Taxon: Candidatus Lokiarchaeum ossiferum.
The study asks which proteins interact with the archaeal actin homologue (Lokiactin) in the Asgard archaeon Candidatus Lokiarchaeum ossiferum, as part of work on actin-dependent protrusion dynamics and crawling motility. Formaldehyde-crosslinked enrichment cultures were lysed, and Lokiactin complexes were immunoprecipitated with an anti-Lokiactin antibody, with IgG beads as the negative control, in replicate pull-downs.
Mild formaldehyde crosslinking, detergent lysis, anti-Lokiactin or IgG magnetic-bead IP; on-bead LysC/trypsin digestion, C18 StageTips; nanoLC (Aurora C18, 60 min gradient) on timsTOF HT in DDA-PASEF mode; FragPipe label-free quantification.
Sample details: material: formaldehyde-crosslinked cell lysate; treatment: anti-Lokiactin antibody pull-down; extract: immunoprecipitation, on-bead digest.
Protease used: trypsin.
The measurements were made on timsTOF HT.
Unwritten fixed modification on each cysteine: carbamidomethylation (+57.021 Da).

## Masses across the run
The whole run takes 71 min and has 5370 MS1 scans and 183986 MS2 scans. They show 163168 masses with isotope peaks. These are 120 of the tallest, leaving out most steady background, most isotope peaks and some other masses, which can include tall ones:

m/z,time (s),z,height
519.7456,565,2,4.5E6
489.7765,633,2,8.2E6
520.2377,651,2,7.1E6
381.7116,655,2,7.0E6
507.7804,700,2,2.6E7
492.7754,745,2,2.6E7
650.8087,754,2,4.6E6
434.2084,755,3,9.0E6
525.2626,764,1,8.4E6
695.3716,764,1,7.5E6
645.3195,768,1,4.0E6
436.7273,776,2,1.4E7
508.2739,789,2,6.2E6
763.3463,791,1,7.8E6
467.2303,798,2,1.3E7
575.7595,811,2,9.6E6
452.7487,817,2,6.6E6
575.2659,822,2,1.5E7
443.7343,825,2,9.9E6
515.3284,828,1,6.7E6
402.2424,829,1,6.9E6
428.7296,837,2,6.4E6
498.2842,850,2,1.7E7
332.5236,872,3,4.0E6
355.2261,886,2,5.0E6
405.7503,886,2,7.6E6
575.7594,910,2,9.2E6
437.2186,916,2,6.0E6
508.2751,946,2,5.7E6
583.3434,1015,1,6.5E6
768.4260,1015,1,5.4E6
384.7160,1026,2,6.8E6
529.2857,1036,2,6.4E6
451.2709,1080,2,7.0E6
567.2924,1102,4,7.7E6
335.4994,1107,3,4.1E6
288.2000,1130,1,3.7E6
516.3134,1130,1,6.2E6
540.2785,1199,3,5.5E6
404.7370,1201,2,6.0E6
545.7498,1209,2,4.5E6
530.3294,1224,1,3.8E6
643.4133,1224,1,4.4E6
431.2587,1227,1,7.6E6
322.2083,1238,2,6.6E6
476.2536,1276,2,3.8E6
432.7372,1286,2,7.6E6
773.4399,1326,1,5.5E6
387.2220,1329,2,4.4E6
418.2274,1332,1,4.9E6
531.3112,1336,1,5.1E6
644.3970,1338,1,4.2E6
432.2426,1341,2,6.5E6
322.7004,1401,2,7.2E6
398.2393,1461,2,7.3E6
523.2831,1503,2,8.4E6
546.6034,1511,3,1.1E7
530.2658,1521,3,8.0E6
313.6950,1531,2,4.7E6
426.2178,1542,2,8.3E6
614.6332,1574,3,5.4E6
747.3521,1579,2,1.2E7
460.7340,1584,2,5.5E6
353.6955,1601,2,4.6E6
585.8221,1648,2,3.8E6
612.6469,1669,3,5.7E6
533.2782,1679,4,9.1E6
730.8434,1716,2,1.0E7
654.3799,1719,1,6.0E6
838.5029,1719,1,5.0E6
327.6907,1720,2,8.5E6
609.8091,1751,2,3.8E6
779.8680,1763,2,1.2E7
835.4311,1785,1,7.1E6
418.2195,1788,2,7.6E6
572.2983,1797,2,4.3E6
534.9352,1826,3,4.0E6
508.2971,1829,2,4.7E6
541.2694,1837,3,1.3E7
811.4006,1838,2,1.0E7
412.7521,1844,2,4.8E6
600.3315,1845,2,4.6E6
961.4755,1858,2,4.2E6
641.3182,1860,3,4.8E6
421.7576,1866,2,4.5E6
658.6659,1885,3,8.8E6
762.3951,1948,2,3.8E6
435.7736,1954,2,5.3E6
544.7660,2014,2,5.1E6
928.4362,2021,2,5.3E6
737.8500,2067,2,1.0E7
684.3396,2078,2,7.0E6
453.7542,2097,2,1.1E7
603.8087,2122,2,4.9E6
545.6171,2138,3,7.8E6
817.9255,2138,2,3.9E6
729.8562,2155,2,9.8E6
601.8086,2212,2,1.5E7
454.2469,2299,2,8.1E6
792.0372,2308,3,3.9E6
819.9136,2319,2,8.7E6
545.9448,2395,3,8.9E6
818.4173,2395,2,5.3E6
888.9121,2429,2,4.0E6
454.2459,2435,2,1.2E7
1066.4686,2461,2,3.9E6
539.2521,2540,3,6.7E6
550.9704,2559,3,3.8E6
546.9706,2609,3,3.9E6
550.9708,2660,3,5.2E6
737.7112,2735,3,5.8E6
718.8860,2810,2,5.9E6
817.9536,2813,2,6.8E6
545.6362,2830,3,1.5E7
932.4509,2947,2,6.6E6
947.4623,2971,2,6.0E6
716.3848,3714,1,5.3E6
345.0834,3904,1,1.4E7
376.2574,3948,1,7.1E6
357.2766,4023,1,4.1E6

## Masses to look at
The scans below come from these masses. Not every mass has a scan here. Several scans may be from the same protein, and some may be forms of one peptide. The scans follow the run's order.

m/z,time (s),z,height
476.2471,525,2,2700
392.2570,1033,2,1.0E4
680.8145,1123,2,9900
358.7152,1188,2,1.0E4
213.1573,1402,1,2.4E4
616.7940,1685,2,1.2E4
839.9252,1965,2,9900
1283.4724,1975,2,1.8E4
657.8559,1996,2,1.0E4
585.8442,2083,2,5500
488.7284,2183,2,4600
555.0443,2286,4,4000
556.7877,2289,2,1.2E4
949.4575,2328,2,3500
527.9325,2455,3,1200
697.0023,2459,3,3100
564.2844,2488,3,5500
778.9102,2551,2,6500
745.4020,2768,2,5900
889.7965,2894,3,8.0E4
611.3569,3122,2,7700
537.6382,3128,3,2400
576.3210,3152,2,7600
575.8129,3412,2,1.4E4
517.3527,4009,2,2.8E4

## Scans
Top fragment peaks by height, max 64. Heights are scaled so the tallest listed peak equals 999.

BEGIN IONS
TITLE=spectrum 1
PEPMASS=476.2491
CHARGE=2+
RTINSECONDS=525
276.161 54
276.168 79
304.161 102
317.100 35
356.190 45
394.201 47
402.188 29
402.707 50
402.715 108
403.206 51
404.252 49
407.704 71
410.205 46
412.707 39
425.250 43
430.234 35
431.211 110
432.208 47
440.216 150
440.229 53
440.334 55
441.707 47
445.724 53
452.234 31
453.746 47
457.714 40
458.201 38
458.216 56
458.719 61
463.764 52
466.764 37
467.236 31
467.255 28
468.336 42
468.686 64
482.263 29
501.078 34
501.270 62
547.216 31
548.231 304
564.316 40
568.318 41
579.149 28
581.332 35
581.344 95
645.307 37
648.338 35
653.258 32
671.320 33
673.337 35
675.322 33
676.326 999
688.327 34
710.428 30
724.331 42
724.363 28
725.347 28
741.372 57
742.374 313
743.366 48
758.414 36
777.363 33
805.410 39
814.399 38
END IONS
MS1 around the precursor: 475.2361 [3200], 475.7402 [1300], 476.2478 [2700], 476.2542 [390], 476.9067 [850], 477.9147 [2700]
What each peak is: 304.16 is y2, 548.23 is y4, 676.33 is y5, 402.72 is y6(2+), 276.17 is b2, 648.34 is b5, 394.20 is y6-NH3(2+), 501.27 is int KKDE
Potential peptides:
- FKKDEER | highly likely

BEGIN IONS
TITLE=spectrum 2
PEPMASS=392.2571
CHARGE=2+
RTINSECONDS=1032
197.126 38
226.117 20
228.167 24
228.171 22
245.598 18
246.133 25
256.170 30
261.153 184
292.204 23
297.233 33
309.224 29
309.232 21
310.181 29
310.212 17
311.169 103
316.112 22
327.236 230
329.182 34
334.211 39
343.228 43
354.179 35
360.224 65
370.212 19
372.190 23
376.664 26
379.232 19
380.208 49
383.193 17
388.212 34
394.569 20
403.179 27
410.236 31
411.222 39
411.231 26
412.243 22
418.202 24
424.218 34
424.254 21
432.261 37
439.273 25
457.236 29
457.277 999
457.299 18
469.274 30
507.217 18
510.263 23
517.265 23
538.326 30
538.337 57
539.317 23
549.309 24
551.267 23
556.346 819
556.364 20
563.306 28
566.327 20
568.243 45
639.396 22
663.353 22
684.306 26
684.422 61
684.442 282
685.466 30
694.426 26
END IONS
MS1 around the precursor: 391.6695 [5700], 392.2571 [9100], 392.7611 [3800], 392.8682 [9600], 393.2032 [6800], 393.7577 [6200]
What each peak is: 261.15 is y2, 360.22 is y3, 457.28 is y4, 556.35 is y5, 684.44 is y6, 228.17 is b2, 327.24 is b3, 539.32 is y5-NH3, 334.21 is y6-NH3(2+), 309.23 is b3-H2O, 310.21 is b3-NH3
Potential peptides:
- VKVPVNK | almost certain

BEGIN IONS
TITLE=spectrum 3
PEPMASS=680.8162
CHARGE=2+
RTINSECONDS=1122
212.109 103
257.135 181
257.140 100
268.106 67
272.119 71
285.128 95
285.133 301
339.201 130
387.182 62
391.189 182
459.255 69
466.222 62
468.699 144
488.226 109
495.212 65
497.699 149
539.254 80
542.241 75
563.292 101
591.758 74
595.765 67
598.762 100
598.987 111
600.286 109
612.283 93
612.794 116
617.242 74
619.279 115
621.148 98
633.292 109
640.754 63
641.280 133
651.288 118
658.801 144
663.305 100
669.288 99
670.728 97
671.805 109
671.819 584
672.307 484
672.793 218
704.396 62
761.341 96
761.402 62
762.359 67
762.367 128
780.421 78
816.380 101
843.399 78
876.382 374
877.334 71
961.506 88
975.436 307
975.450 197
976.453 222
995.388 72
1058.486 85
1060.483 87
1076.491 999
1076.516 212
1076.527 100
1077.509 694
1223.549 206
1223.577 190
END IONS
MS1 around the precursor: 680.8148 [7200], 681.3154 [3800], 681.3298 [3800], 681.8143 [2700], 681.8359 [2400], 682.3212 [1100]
What each peak is: 391.19 is y3, 633.29 is y5, 761.34 is y6, 876.38 is y7, 975.45 is y8, 488.23 is y8(2+), 1076.49 is y9, 1223.58 is y10, 612.28 is y10(2+), 285.13 is b2, 600.29 is b5, 1058.49 is y9-H2O, 257.14 is a2, 671.81 is precursor-H2O(2+), 672.31 is precursor-NH3(2+), 976.45 is y8 M+1
Potential peptides:
- HFTVDQNQESR | almost certain

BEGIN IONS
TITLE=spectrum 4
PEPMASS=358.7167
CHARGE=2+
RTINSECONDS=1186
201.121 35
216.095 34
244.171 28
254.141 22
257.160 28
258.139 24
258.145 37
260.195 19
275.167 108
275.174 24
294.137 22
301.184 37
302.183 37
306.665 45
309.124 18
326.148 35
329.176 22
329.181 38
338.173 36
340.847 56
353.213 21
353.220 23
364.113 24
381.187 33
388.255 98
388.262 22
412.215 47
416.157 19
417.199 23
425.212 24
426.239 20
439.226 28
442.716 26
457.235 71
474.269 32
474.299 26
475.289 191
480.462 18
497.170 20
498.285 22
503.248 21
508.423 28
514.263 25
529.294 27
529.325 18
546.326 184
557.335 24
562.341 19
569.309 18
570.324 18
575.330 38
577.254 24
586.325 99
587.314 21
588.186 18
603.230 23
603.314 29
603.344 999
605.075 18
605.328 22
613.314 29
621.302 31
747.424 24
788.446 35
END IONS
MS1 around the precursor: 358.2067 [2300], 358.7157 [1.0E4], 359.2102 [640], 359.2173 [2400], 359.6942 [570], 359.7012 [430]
What each peak is: 275.17 is y2, 388.26 is y3, 475.29 is y4, 546.33 is y5, 603.34 is y6, 329.18 is b4, 570.32 is b6, 257.16 is y2-H2O, 258.15 is y2-NH3, 529.29 is y5-NH3, 586.33 is y6-NH3, 301.18 is a4
Potential peptides:
- LGASLQK | highly likely

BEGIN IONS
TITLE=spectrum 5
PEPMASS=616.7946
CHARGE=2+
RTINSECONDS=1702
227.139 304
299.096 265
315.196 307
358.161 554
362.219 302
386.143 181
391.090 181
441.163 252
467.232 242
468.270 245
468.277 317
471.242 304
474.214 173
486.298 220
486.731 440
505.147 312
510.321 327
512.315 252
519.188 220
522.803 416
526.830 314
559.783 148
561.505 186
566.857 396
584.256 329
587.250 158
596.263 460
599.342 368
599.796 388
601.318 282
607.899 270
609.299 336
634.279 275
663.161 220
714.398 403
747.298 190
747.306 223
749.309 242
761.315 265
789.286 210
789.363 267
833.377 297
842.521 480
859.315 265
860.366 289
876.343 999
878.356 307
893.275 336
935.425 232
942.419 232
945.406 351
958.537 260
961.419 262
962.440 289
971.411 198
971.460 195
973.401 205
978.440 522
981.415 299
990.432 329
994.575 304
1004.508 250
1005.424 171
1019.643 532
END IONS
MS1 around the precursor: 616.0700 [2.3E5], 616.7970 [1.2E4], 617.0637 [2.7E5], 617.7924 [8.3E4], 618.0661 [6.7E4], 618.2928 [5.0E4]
What each peak is: 486.30 is y4, 601.32 is y5, 714.40 is y6, 391.09 is b3, 519.19 is b4, 747.30 is b6, 876.34 is b7, 227.14 is y2-NH3, 468.28 is y4-H2O, 859.32 is b7-NH3, 971.41 is b8-H2O
Potential peptides:
- DCDKLDEIPK | almost certain

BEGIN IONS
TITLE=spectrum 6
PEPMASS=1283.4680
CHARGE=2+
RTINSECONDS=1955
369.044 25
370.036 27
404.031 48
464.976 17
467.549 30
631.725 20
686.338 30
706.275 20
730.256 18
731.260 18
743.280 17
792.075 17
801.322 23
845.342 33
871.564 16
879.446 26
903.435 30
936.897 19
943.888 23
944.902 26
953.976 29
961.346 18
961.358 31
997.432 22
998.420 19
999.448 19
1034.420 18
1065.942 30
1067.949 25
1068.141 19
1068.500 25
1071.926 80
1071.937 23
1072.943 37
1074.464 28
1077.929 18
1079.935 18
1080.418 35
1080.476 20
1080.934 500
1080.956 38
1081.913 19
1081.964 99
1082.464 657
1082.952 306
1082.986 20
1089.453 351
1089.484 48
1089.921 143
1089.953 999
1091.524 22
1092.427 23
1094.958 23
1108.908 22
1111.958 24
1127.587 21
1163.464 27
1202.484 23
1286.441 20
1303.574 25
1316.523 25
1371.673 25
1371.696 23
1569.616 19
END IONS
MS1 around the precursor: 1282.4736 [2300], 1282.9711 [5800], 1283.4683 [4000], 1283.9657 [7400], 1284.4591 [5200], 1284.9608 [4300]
What each peak is: -
Potential peptides: no reliable match

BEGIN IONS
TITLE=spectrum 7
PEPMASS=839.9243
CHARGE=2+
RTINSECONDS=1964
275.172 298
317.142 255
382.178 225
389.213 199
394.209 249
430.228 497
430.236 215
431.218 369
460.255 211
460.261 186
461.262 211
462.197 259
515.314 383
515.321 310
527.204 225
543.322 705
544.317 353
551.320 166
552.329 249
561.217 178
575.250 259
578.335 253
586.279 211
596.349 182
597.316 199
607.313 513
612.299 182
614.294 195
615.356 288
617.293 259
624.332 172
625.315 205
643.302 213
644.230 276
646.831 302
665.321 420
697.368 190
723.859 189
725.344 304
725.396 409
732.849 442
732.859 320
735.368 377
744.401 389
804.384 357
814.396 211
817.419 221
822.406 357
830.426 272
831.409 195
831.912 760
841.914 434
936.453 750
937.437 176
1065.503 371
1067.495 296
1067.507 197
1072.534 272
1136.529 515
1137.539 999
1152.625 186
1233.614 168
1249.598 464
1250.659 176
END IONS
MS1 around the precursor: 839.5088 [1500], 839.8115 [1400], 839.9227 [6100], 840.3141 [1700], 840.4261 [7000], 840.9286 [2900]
What each peak is: 275.17 is y2, 389.21 is y3, 460.26 is y4, 607.31 is y5, 735.37 is y6, 936.45 is y8, 1065.50 is y9, 1136.53 is y10, 1249.60 is y11, 625.32 is y11(2+), 732.86 is y13(2+), 430.23 is b4, 543.32 is b5, 830.43 is b8, 1072.53 is b10, 723.86 is y13-H2O(2+), 596.35 is b6-H2O, 597.32 is b6-NH3, 725.40 is b7-H2O, 515.32 is a5, 831.41 is precursor-NH3(2+)
Potential peptides:
- ITTNLAESNQFANQK | almost certain

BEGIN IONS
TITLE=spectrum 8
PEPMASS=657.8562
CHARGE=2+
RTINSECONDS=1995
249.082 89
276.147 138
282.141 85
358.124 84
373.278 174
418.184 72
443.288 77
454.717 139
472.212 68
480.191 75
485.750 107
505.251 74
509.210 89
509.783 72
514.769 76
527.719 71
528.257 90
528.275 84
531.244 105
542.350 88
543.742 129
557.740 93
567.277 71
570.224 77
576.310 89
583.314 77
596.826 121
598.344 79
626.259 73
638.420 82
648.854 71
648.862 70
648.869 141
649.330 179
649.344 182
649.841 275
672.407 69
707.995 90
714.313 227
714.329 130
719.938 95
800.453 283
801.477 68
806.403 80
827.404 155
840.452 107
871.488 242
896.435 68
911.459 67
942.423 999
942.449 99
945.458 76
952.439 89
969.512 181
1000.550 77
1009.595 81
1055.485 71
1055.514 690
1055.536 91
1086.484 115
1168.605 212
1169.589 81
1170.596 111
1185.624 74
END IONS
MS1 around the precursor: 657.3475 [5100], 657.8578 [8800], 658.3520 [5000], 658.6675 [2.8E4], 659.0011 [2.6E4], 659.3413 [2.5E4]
What each peak is: 373.28 is y3, 801.48 is y7, 714.31 is b6, 827.40 is b7, 942.42 is b8, 1055.51 is b9, 528.26 is b9(2+), 1168.61 is b10, 626.26 is b5-NH3, 648.85 is precursor-H2O(2+), 649.34 is precursor-NH3(2+), 649.84 is precursor-NH3(2+) M+1
Potential peptides:
- NNREEAIDLIK | almost certain

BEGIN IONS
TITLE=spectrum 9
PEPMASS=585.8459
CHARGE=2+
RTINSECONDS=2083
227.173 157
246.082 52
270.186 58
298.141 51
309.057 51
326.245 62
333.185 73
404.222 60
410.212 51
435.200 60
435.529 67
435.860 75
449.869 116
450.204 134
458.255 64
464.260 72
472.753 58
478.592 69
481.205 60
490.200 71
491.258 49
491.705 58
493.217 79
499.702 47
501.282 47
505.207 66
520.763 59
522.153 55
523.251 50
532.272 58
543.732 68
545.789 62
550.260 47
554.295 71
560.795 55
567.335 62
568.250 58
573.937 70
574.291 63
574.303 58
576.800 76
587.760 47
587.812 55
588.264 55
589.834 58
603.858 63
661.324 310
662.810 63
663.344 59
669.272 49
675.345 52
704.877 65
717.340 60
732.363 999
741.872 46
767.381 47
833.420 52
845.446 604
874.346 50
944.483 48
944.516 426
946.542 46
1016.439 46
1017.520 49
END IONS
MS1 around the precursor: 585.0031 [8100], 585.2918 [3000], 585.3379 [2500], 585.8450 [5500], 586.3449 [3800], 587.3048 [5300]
What each peak is: 574.29 is y6, 661.32 is y7, 732.36 is y8, 845.45 is y9, 944.52 is y10, 472.75 is y10(2+), 227.17 is b2, 326.25 is b3
Potential peptides:
- ILVIASSTGGPR | highly likely

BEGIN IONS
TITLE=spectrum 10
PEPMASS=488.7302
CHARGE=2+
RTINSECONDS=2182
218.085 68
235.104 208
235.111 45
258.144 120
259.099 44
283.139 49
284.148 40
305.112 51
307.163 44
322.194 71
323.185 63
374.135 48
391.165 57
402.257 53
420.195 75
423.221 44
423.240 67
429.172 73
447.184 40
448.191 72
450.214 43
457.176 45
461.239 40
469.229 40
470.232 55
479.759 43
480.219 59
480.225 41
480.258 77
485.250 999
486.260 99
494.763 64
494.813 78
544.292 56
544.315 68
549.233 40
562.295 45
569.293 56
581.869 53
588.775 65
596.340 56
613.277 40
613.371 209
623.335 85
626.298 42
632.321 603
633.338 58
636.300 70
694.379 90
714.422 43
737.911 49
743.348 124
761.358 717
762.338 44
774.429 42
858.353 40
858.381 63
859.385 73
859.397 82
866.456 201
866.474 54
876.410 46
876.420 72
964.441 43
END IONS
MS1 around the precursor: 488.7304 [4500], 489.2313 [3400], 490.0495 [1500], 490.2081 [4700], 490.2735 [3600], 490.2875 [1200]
What each peak is: 322.19 is y2, 485.25 is y3, 632.32 is y4, 761.36 is y5, 743.35 is y5-H2O, 858.38 is y6-NH3, 480.22 is precursor-NH3(2+)
Potential peptides:
- TNEFYFR | highly likely

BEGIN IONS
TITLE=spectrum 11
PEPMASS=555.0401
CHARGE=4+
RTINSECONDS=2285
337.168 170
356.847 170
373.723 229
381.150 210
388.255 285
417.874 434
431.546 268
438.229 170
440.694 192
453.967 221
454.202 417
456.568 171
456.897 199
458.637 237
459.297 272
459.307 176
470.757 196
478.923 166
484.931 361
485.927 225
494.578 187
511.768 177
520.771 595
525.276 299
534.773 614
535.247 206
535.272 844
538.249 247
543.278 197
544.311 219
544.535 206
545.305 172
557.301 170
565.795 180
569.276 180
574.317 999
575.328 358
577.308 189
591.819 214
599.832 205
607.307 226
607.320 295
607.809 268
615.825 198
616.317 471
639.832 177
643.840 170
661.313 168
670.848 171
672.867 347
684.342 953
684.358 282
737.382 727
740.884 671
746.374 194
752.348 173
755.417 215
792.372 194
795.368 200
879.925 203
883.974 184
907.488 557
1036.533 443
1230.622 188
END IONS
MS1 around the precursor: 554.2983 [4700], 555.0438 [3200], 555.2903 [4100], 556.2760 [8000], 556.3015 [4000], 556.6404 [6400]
What each peak is: 388.26 is y3, 459.30 is y4, 574.32 is y5, 737.38 is y6, 907.49 is y8, 1036.53 is y9, 643.84 is y11(2+), 454.20 is b4, 534.77 is b9(2+), 356.85 is b9(3+), 684.34 is b12(2+), 456.57 is b12(3+), 740.88 is b13(2+), 879.93 is b15(2+), 557.30 is y5-NH3, 755.42 is y13-H2O(2+), 535.27 is b5-H2O
Potential peptides:
- THTNVHQLHLEGLYDAQLK | almost certain

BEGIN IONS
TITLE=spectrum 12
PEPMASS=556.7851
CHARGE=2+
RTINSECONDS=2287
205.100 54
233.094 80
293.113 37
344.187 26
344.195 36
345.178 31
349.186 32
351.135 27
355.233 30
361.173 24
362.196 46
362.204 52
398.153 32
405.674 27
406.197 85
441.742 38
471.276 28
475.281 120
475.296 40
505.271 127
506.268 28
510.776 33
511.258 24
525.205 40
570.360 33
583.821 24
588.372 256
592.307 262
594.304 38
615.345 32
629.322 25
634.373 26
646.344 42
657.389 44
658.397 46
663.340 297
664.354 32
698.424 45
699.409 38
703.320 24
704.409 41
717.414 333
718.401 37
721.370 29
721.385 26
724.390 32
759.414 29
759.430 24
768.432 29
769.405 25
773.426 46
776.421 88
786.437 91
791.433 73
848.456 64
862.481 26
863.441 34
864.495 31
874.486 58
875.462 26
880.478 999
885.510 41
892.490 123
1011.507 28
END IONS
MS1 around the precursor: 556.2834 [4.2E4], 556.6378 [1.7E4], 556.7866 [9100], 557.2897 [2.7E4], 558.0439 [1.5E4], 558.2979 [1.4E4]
What each peak is: 362.20 is y3, 475.28 is y4, 588.37 is y5, 717.41 is y6, 880.48 is y7, 1011.51 is y8, 506.27 is y8(2+), 233.09 is b2, 525.21 is b4, 344.20 is y3-H2O, 345.18 is y3-NH3, 570.36 is y5-H2O, 699.41 is y6-H2O, 862.48 is y7-H2O, 863.44 is y7-NH3, 205.10 is a2, 293.11 is int YE, 355.23 is int ILQ, 406.20 is int YEI
Potential peptides:
- TMYEILQSK | almost certain

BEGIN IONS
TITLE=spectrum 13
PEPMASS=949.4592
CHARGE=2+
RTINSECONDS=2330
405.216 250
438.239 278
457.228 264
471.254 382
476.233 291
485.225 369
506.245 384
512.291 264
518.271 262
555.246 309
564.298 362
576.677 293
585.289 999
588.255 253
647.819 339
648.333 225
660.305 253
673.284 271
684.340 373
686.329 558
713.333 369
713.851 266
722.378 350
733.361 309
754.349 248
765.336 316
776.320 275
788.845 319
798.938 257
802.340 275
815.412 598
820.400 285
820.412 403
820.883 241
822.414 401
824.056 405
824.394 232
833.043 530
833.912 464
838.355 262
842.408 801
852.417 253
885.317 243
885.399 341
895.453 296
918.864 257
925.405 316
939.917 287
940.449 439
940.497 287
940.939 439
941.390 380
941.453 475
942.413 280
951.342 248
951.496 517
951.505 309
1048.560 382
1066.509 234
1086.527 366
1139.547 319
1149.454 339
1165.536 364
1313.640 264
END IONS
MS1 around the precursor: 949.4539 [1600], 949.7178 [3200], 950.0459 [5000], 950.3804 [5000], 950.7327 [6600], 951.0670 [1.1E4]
What each peak is: 733.36 is y6, 820.40 is y7, 1313.64 is y11, 842.41 is y14(2+), 457.23 is b4, 585.29 is b5, 686.33 is b6, 1165.54 is b10, 1066.51 is y9-H2O, 940.45 is precursor-H2O(2+), 940.94 is precursor-NH3(2+)
Potential peptides:
- DVLEQTQTYSSEIQEK | highly likely

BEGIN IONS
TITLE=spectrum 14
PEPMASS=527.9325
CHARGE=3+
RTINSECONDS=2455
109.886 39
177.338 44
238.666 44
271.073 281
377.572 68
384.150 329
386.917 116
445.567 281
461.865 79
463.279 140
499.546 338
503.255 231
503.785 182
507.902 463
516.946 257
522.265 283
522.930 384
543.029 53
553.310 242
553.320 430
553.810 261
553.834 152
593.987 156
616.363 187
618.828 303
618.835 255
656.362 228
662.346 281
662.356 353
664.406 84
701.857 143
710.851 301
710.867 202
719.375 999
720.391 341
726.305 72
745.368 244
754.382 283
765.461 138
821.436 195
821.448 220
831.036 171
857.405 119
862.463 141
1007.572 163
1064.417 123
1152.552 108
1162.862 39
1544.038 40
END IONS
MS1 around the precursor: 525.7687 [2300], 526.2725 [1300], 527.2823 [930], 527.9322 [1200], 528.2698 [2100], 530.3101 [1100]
What each peak is: 821.44 is y7, 503.79 is y9(2+), 553.32 is y10(2+), 618.84 is y11(2+), 662.36 is y12(2+), 719.38 is y13(2+), 656.36 is y6-H2O, 710.87 is y13-NH3(2+), 754.38 is y14-NH3(2+), 522.27 is precursor-NH3(3+)
Potential peptides:
- GSNSMVGKFDDAIIK | highly likely

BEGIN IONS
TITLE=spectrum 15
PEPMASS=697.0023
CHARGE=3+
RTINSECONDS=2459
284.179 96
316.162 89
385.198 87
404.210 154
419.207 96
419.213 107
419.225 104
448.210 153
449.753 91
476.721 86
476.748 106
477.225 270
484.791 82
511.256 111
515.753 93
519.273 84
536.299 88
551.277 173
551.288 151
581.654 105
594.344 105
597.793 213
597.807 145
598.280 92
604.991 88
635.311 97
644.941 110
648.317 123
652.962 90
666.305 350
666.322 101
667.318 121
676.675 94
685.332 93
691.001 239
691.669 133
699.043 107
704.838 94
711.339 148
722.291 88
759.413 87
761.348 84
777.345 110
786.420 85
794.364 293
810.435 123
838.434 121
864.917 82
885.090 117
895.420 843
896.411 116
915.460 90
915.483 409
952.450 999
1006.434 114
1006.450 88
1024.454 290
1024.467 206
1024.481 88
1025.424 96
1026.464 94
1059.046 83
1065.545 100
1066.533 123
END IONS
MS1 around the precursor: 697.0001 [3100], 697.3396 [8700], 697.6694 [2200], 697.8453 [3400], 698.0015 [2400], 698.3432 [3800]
What each peak is: 404.21 is y4, 551.28 is y5, 666.31 is y6, 794.36 is y7, 895.42 is y8, 448.21 is y8(2+), 1024.45 is y9, 594.34 is b5, 419.21 is b7(2+), 952.45 is b8, 476.72 is b8(2+), 1065.55 is b9, 597.79 is b10(2+), 648.32 is b11(2+), 777.35 is y7-NH3, 1006.45 is y9-H2O, 761.35 is b13-NH3(2+), 691.00 is precursor-H2O(3+)
Potential peptides:
- FVHPIDQDIETQDFADAK | almost certain

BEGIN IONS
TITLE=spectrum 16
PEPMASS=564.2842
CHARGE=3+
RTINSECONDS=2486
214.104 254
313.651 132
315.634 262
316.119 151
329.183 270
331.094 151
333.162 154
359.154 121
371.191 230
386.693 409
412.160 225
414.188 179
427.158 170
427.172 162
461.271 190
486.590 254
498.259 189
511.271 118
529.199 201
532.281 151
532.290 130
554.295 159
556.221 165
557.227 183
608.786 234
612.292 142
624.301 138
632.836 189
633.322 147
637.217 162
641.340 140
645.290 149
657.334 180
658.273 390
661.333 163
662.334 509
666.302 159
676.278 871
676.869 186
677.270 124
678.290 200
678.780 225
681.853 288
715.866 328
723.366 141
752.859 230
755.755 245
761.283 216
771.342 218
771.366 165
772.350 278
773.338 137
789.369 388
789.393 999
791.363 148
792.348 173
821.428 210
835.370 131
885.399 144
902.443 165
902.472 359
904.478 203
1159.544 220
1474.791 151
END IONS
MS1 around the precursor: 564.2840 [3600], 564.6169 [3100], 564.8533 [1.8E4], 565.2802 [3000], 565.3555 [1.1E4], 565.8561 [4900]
What each peak is: 532.29 is y4, 661.33 is y5, 789.39 is y6, 902.47 is y7, 676.28 is b6, 789.37 is b7, 902.44 is b8, 1159.54 is b10, 329.18 is y3-NH3, 771.37 is y6-H2O, 557.23 is b5-H2O, 658.27 is b6-H2O, 771.34 is b7-H2O, 772.35 is b7-NH3, 371.19 is int IQE
Potential peptides:
- DSKDETLIQEWQAK | highly likely

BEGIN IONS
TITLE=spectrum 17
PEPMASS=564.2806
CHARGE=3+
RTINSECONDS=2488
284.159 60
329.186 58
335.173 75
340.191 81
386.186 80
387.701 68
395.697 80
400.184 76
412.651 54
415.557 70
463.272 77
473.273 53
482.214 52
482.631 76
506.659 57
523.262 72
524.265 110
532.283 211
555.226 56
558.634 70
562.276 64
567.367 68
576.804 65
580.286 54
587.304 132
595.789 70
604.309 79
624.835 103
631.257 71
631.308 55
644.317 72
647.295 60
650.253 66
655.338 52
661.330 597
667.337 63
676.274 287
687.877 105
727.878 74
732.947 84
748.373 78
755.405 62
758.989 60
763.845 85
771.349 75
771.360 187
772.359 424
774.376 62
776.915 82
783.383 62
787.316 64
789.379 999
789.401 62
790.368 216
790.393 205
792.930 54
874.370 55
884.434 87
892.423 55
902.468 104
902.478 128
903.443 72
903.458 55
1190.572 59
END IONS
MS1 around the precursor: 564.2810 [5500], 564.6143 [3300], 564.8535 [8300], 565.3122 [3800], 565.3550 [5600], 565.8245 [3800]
Same precursor as scan 16 and at about the same time. Recurring here: that scan's b6, y4, y5, y6 and y7.
What each peak is: 532.28 is y4, 661.33 is y5, 789.38 is y6, 902.48 is y7, 676.27 is b6, 580.29 is b10(2+), 329.19 is y3-NH3, 644.32 is y5-NH3, 772.36 is y6-NH3, 771.35 is b7-H2O, 386.19 is b7-H2O(2+), 884.43 is b8-H2O, 763.85 is b13-H2O(2+)
Potential peptides:
- DSKDETLIQEWQAK | highly likely

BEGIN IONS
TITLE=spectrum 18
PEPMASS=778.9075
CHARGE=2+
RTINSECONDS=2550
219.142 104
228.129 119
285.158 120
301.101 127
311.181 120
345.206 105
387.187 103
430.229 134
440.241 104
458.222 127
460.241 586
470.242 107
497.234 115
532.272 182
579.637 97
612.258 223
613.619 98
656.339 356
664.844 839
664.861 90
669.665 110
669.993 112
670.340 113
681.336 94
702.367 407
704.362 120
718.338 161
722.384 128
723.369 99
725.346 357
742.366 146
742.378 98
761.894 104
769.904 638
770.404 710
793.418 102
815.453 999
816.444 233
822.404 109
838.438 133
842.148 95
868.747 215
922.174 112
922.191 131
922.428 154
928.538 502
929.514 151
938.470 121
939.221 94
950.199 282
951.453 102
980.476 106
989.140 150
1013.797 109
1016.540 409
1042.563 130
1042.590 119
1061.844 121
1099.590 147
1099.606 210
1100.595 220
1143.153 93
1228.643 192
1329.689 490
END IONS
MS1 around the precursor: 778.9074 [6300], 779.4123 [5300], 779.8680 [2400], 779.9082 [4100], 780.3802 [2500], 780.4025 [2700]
What each peak is: 460.24 is y4, 702.37 is y6, 815.45 is y7, 928.54 is y8, 1042.59 is y9, 1099.61 is y10, 1228.64 is y11, 1329.69 is y12, 722.38 is y13(2+), 458.22 is b4, 742.38 is b7, 656.34 is y12-H2O(2+), 497.23 is b5-H2O, 612.26 is b6-NH3, 725.35 is b7-NH3, 838.44 is b8-NH3, 430.23 is a4, 769.90 is precursor-H2O(2+), 770.40 is precursor-NH3(2+), 285.16 is int GNI
Potential peptides:
- LNTEGNIIEIDPTK | almost certain

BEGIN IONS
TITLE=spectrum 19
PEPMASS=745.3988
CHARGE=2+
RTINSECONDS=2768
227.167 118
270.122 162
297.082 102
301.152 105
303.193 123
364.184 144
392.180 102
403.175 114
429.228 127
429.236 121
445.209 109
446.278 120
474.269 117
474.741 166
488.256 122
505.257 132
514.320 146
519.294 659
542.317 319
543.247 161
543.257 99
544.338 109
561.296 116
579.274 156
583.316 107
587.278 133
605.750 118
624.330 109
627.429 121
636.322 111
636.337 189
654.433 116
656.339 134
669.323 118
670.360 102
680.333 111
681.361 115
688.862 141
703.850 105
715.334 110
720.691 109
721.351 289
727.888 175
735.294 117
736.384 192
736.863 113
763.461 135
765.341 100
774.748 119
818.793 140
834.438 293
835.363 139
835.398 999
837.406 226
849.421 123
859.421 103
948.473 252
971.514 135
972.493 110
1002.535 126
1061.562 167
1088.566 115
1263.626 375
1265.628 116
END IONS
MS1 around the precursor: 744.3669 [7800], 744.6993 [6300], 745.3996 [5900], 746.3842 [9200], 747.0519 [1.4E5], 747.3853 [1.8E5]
What each peak is: 519.29 is y4, 721.35 is y6, 835.40 is y7, 948.47 is y8, 474.74 is y8(2+), 1061.56 is y9, 1263.63 is y11, 688.86 is y12(2+), 429.24 is b4, 542.32 is b5, 971.51 is b9, 680.33 is y12-NH3(2+), 736.38 is precursor-H2O(2+)
Potential peptides:
- IISDLINSDPQFK | almost certain

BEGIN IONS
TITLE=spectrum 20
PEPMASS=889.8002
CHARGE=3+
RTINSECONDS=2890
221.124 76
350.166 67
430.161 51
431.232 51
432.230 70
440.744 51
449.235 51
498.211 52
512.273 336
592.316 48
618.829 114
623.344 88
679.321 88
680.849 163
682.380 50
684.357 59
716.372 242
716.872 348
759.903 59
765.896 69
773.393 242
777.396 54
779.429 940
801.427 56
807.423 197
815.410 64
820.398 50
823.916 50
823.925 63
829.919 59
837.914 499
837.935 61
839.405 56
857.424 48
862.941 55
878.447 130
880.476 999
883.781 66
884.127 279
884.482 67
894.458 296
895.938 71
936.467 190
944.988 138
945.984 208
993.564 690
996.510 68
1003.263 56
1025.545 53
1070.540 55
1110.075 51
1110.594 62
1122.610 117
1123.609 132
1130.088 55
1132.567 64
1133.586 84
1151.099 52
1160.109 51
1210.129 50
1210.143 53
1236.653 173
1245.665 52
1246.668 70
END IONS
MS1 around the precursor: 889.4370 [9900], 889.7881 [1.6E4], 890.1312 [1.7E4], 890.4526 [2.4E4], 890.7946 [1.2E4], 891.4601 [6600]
What each peak is: 512.27 is y4, 682.38 is y6, 779.43 is y7, 1236.65 is y11, 1110.08 is y20(2+), 1210.14 is y22(2+), 350.17 is b3, 449.24 is b4, 679.32 is b6, 807.42 is b7, 1132.57 is b10, 1245.67 is b11, 623.34 is b11(2+), 680.85 is b12(2+), 716.37 is b13(2+), 759.90 is b14(2+), 944.99 is b17(2+), 1151.10 is y21-NH3(2+), 431.23 is b4-H2O, 815.41 is b15-H2O(2+), 936.47 is b17-NH3(2+), 221.12 is a2, 884.13 is precursor-NH3(3+), 716.87 is b13(2+) M+1, 1246.67 is b11 M+1
Potential peptides:
- TFTVTEKPEVIDASELKPAVTTYK | more likely than not

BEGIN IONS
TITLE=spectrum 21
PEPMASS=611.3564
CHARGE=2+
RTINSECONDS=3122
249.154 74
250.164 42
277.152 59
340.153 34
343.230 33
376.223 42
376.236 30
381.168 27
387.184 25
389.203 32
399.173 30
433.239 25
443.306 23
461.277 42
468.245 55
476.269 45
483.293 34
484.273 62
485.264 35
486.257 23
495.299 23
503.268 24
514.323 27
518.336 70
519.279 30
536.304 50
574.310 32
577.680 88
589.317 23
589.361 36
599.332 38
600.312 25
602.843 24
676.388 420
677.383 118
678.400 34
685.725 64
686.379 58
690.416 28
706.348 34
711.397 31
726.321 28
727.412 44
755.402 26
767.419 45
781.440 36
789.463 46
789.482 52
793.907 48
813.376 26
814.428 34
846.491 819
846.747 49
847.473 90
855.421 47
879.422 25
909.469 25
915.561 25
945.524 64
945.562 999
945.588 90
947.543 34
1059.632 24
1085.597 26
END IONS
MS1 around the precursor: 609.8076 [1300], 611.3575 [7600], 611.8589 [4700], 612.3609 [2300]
What each peak is: 476.27 is y4, 589.36 is y5, 676.39 is y6, 789.46 is y7, 846.49 is y8, 945.56 is y9, 277.15 is b2, 376.22 is b3, 433.24 is b4, 602.84 is precursor-NH3(2+)
Potential peptides:
- YIVGISLESLK | almost certain

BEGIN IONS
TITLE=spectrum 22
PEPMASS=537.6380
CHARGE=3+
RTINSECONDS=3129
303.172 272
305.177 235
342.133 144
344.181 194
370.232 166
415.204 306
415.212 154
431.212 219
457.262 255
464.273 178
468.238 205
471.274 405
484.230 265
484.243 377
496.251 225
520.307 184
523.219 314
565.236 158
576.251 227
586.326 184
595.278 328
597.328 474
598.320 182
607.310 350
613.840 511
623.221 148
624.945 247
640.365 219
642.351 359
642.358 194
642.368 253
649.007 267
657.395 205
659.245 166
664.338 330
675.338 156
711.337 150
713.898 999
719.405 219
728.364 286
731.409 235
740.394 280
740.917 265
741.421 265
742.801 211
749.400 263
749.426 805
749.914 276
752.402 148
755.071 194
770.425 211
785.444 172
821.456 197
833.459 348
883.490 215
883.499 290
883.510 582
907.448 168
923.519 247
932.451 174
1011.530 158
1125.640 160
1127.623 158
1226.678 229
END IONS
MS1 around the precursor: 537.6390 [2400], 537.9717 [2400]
What each peak is: 305.18 is y3, 642.36 is y6, 770.43 is y7, 883.50 is y8, 1125.64 is y10, 1226.68 is y11, 613.84 is y11(2+), 713.90 is y13(2+), 749.43 is y14(2+), 597.33 is b11(2+), 752.40 is y7-H2O, 740.92 is y14-NH3(2+), 344.18 is int LTE, 431.21 is int SLTE, 741.42 is y14-NH3(2+) M+1
Potential peptides:
- IASLTELLQSHIASK | almost certain

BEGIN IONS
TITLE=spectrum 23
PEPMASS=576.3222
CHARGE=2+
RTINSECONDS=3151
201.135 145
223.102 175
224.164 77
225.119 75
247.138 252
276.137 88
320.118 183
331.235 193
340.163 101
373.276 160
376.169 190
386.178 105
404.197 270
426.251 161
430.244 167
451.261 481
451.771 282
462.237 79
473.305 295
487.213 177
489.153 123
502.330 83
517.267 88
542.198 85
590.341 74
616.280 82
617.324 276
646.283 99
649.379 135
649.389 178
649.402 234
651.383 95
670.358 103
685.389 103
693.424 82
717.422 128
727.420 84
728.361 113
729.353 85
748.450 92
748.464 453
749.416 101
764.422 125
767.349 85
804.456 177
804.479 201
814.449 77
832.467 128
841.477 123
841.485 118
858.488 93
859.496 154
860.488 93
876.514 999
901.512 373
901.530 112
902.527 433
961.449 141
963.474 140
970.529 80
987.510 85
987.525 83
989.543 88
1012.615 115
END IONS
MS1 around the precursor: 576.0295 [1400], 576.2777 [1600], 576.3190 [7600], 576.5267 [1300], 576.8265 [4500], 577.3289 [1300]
What each peak is: 373.28 is y3, 502.33 is y4, 649.39 is y5, 748.46 is y6, 876.51 is y7, 276.14 is b2, 404.20 is b3, 859.50 is y7-NH3, 430.24 is y7-NH3(2+), 386.18 is b3-H2O, 987.53 is b8-H2O
Potential peptides:
- FQQVFELLK | almost certain

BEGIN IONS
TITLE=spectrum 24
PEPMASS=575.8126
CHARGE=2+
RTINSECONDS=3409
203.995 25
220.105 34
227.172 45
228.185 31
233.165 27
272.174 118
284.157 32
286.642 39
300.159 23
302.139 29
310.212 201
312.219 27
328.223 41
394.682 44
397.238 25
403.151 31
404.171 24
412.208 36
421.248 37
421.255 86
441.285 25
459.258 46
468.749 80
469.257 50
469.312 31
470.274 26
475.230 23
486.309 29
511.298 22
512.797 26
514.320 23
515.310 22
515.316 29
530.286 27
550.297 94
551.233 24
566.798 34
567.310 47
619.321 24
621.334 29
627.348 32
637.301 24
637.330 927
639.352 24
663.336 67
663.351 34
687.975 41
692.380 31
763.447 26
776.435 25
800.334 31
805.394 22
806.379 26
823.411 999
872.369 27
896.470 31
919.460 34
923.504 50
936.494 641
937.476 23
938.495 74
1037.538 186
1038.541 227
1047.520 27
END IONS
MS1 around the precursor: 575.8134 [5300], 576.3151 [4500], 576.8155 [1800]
What each peak is: 421.26 is y3, 550.30 is y4, 637.33 is y5, 823.41 is y6, 412.21 is y6(2+), 936.49 is y7, 468.75 is y7(2+), 1037.54 is y8, 328.22 is b3, 619.32 is y5-H2O, 805.39 is y6-H2O, 806.38 is y6-NH3, 919.46 is y7-NH3, 310.21 is b3-H2O, 1038.54 is y8 M+1
Potential peptides:
- LTLWSEFVR | almost certain

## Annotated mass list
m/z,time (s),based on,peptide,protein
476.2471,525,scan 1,FKKDEER,CYTH domain-containing protein (A0ABY6HYZ7)
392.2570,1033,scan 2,VKVPVNK,CYTH domain-containing protein (A0ABY6HYZ7)
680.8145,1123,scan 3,HFTVDQNQESR,Gelsolin-like domain-containing protein (A0ABY6HTX3)
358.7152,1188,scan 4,LGASLQK,Gelsolin-like domain-containing protein (A0ABY6HTX3)
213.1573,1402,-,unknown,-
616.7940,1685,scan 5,DCDKLDEIPK,Gelsolin-like domain-containing protein (A0ABY6HTX3)
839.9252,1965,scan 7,ITTNLAESNQFANQK,Gelsolin-like domain-containing protein (A0ABY6HTX3)
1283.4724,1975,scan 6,unknown,-
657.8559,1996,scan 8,NNREEAIDLIK,ADP-dependent ribose-1-phosphate kinase (A0ABY6HNW8)
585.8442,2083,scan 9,ILVIASSTGGPR,cheB
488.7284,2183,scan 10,TNEFYFR,CYTH domain-containing protein (A0ABY6HYZ7)
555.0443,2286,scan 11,THTNVHQLHLEGLYDAQLK,Gelsolin-like domain-containing protein (A0ABY6HTX3)
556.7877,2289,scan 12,TMYEILQSK,CYTH domain-containing protein (A0ABY6HYZ7)
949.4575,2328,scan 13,DVLEQTQTYSSEIQEK,Gelsolin-like domain-containing protein (A0ABY6HTX3)
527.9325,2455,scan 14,GSNSMVGKFDDAIIK,Gelsolin-like domain-containing protein (A0ABY6HTX3)
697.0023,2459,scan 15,FVHPIDQDIETQDFADAK,Gelsolin-like domain-containing protein (A0ABY6HTX3)
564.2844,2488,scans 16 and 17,DSKDETLIQEWQAK,Gelsolin-like domain-containing protein (A0ABY6HTX3)
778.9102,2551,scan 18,LNTEGNIIEIDPTK,Gelsolin-like domain-containing protein (A0ABY6HTX3)
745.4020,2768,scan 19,IISDLINSDPQFK,cheB
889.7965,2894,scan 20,TFTVTEKPEVIDASELKPAVTTYK (uncertain),-
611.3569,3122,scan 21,YIVGISLESLK,CYTH domain-containing protein (A0ABY6HYZ7)
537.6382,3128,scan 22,IASLTELLQSHIASK,Gelsolin-like domain-containing protein (A0ABY6HTX3)
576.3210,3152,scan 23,FQQVFELLK,Gelsolin-like domain-containing protein (A0ABY6HTX3)
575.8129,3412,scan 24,LTLWSEFVR,CYTH domain-containing protein (A0ABY6HYZ7)
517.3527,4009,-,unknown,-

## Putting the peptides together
- Scans 1, 2, 10, 12, 21 and 24: 6 peptides of CYTH domain-containing protein (NEF87_005031, A0ABY6HYZ7). These scans cover residues 6-12, 29-39, 50-56, 88-103 and 135-143 of its 160 residues.
- Scans 3, 4, 5, 7, 11, 13, 14, 15, 16, 17, 18, 22 and 23: 12 peptides of Gelsolin-like domain-containing protein (NEF87_003151, A0ABY6HTX3). These scans cover residues 11-24, 80-90, 129-143, 187-201, 257-274, 277-299, 365-380, 394-408, 489-498, 717-735 and 829-835 of its 847 residues.
- Scans 9 and 19: 2 peptides of Protein-glutamate methylesterase/protein-glutamine glutaminase (cheB, A0ABY6HMF3). These scans cover residues 16-28 and 162-173 of its 360 residues.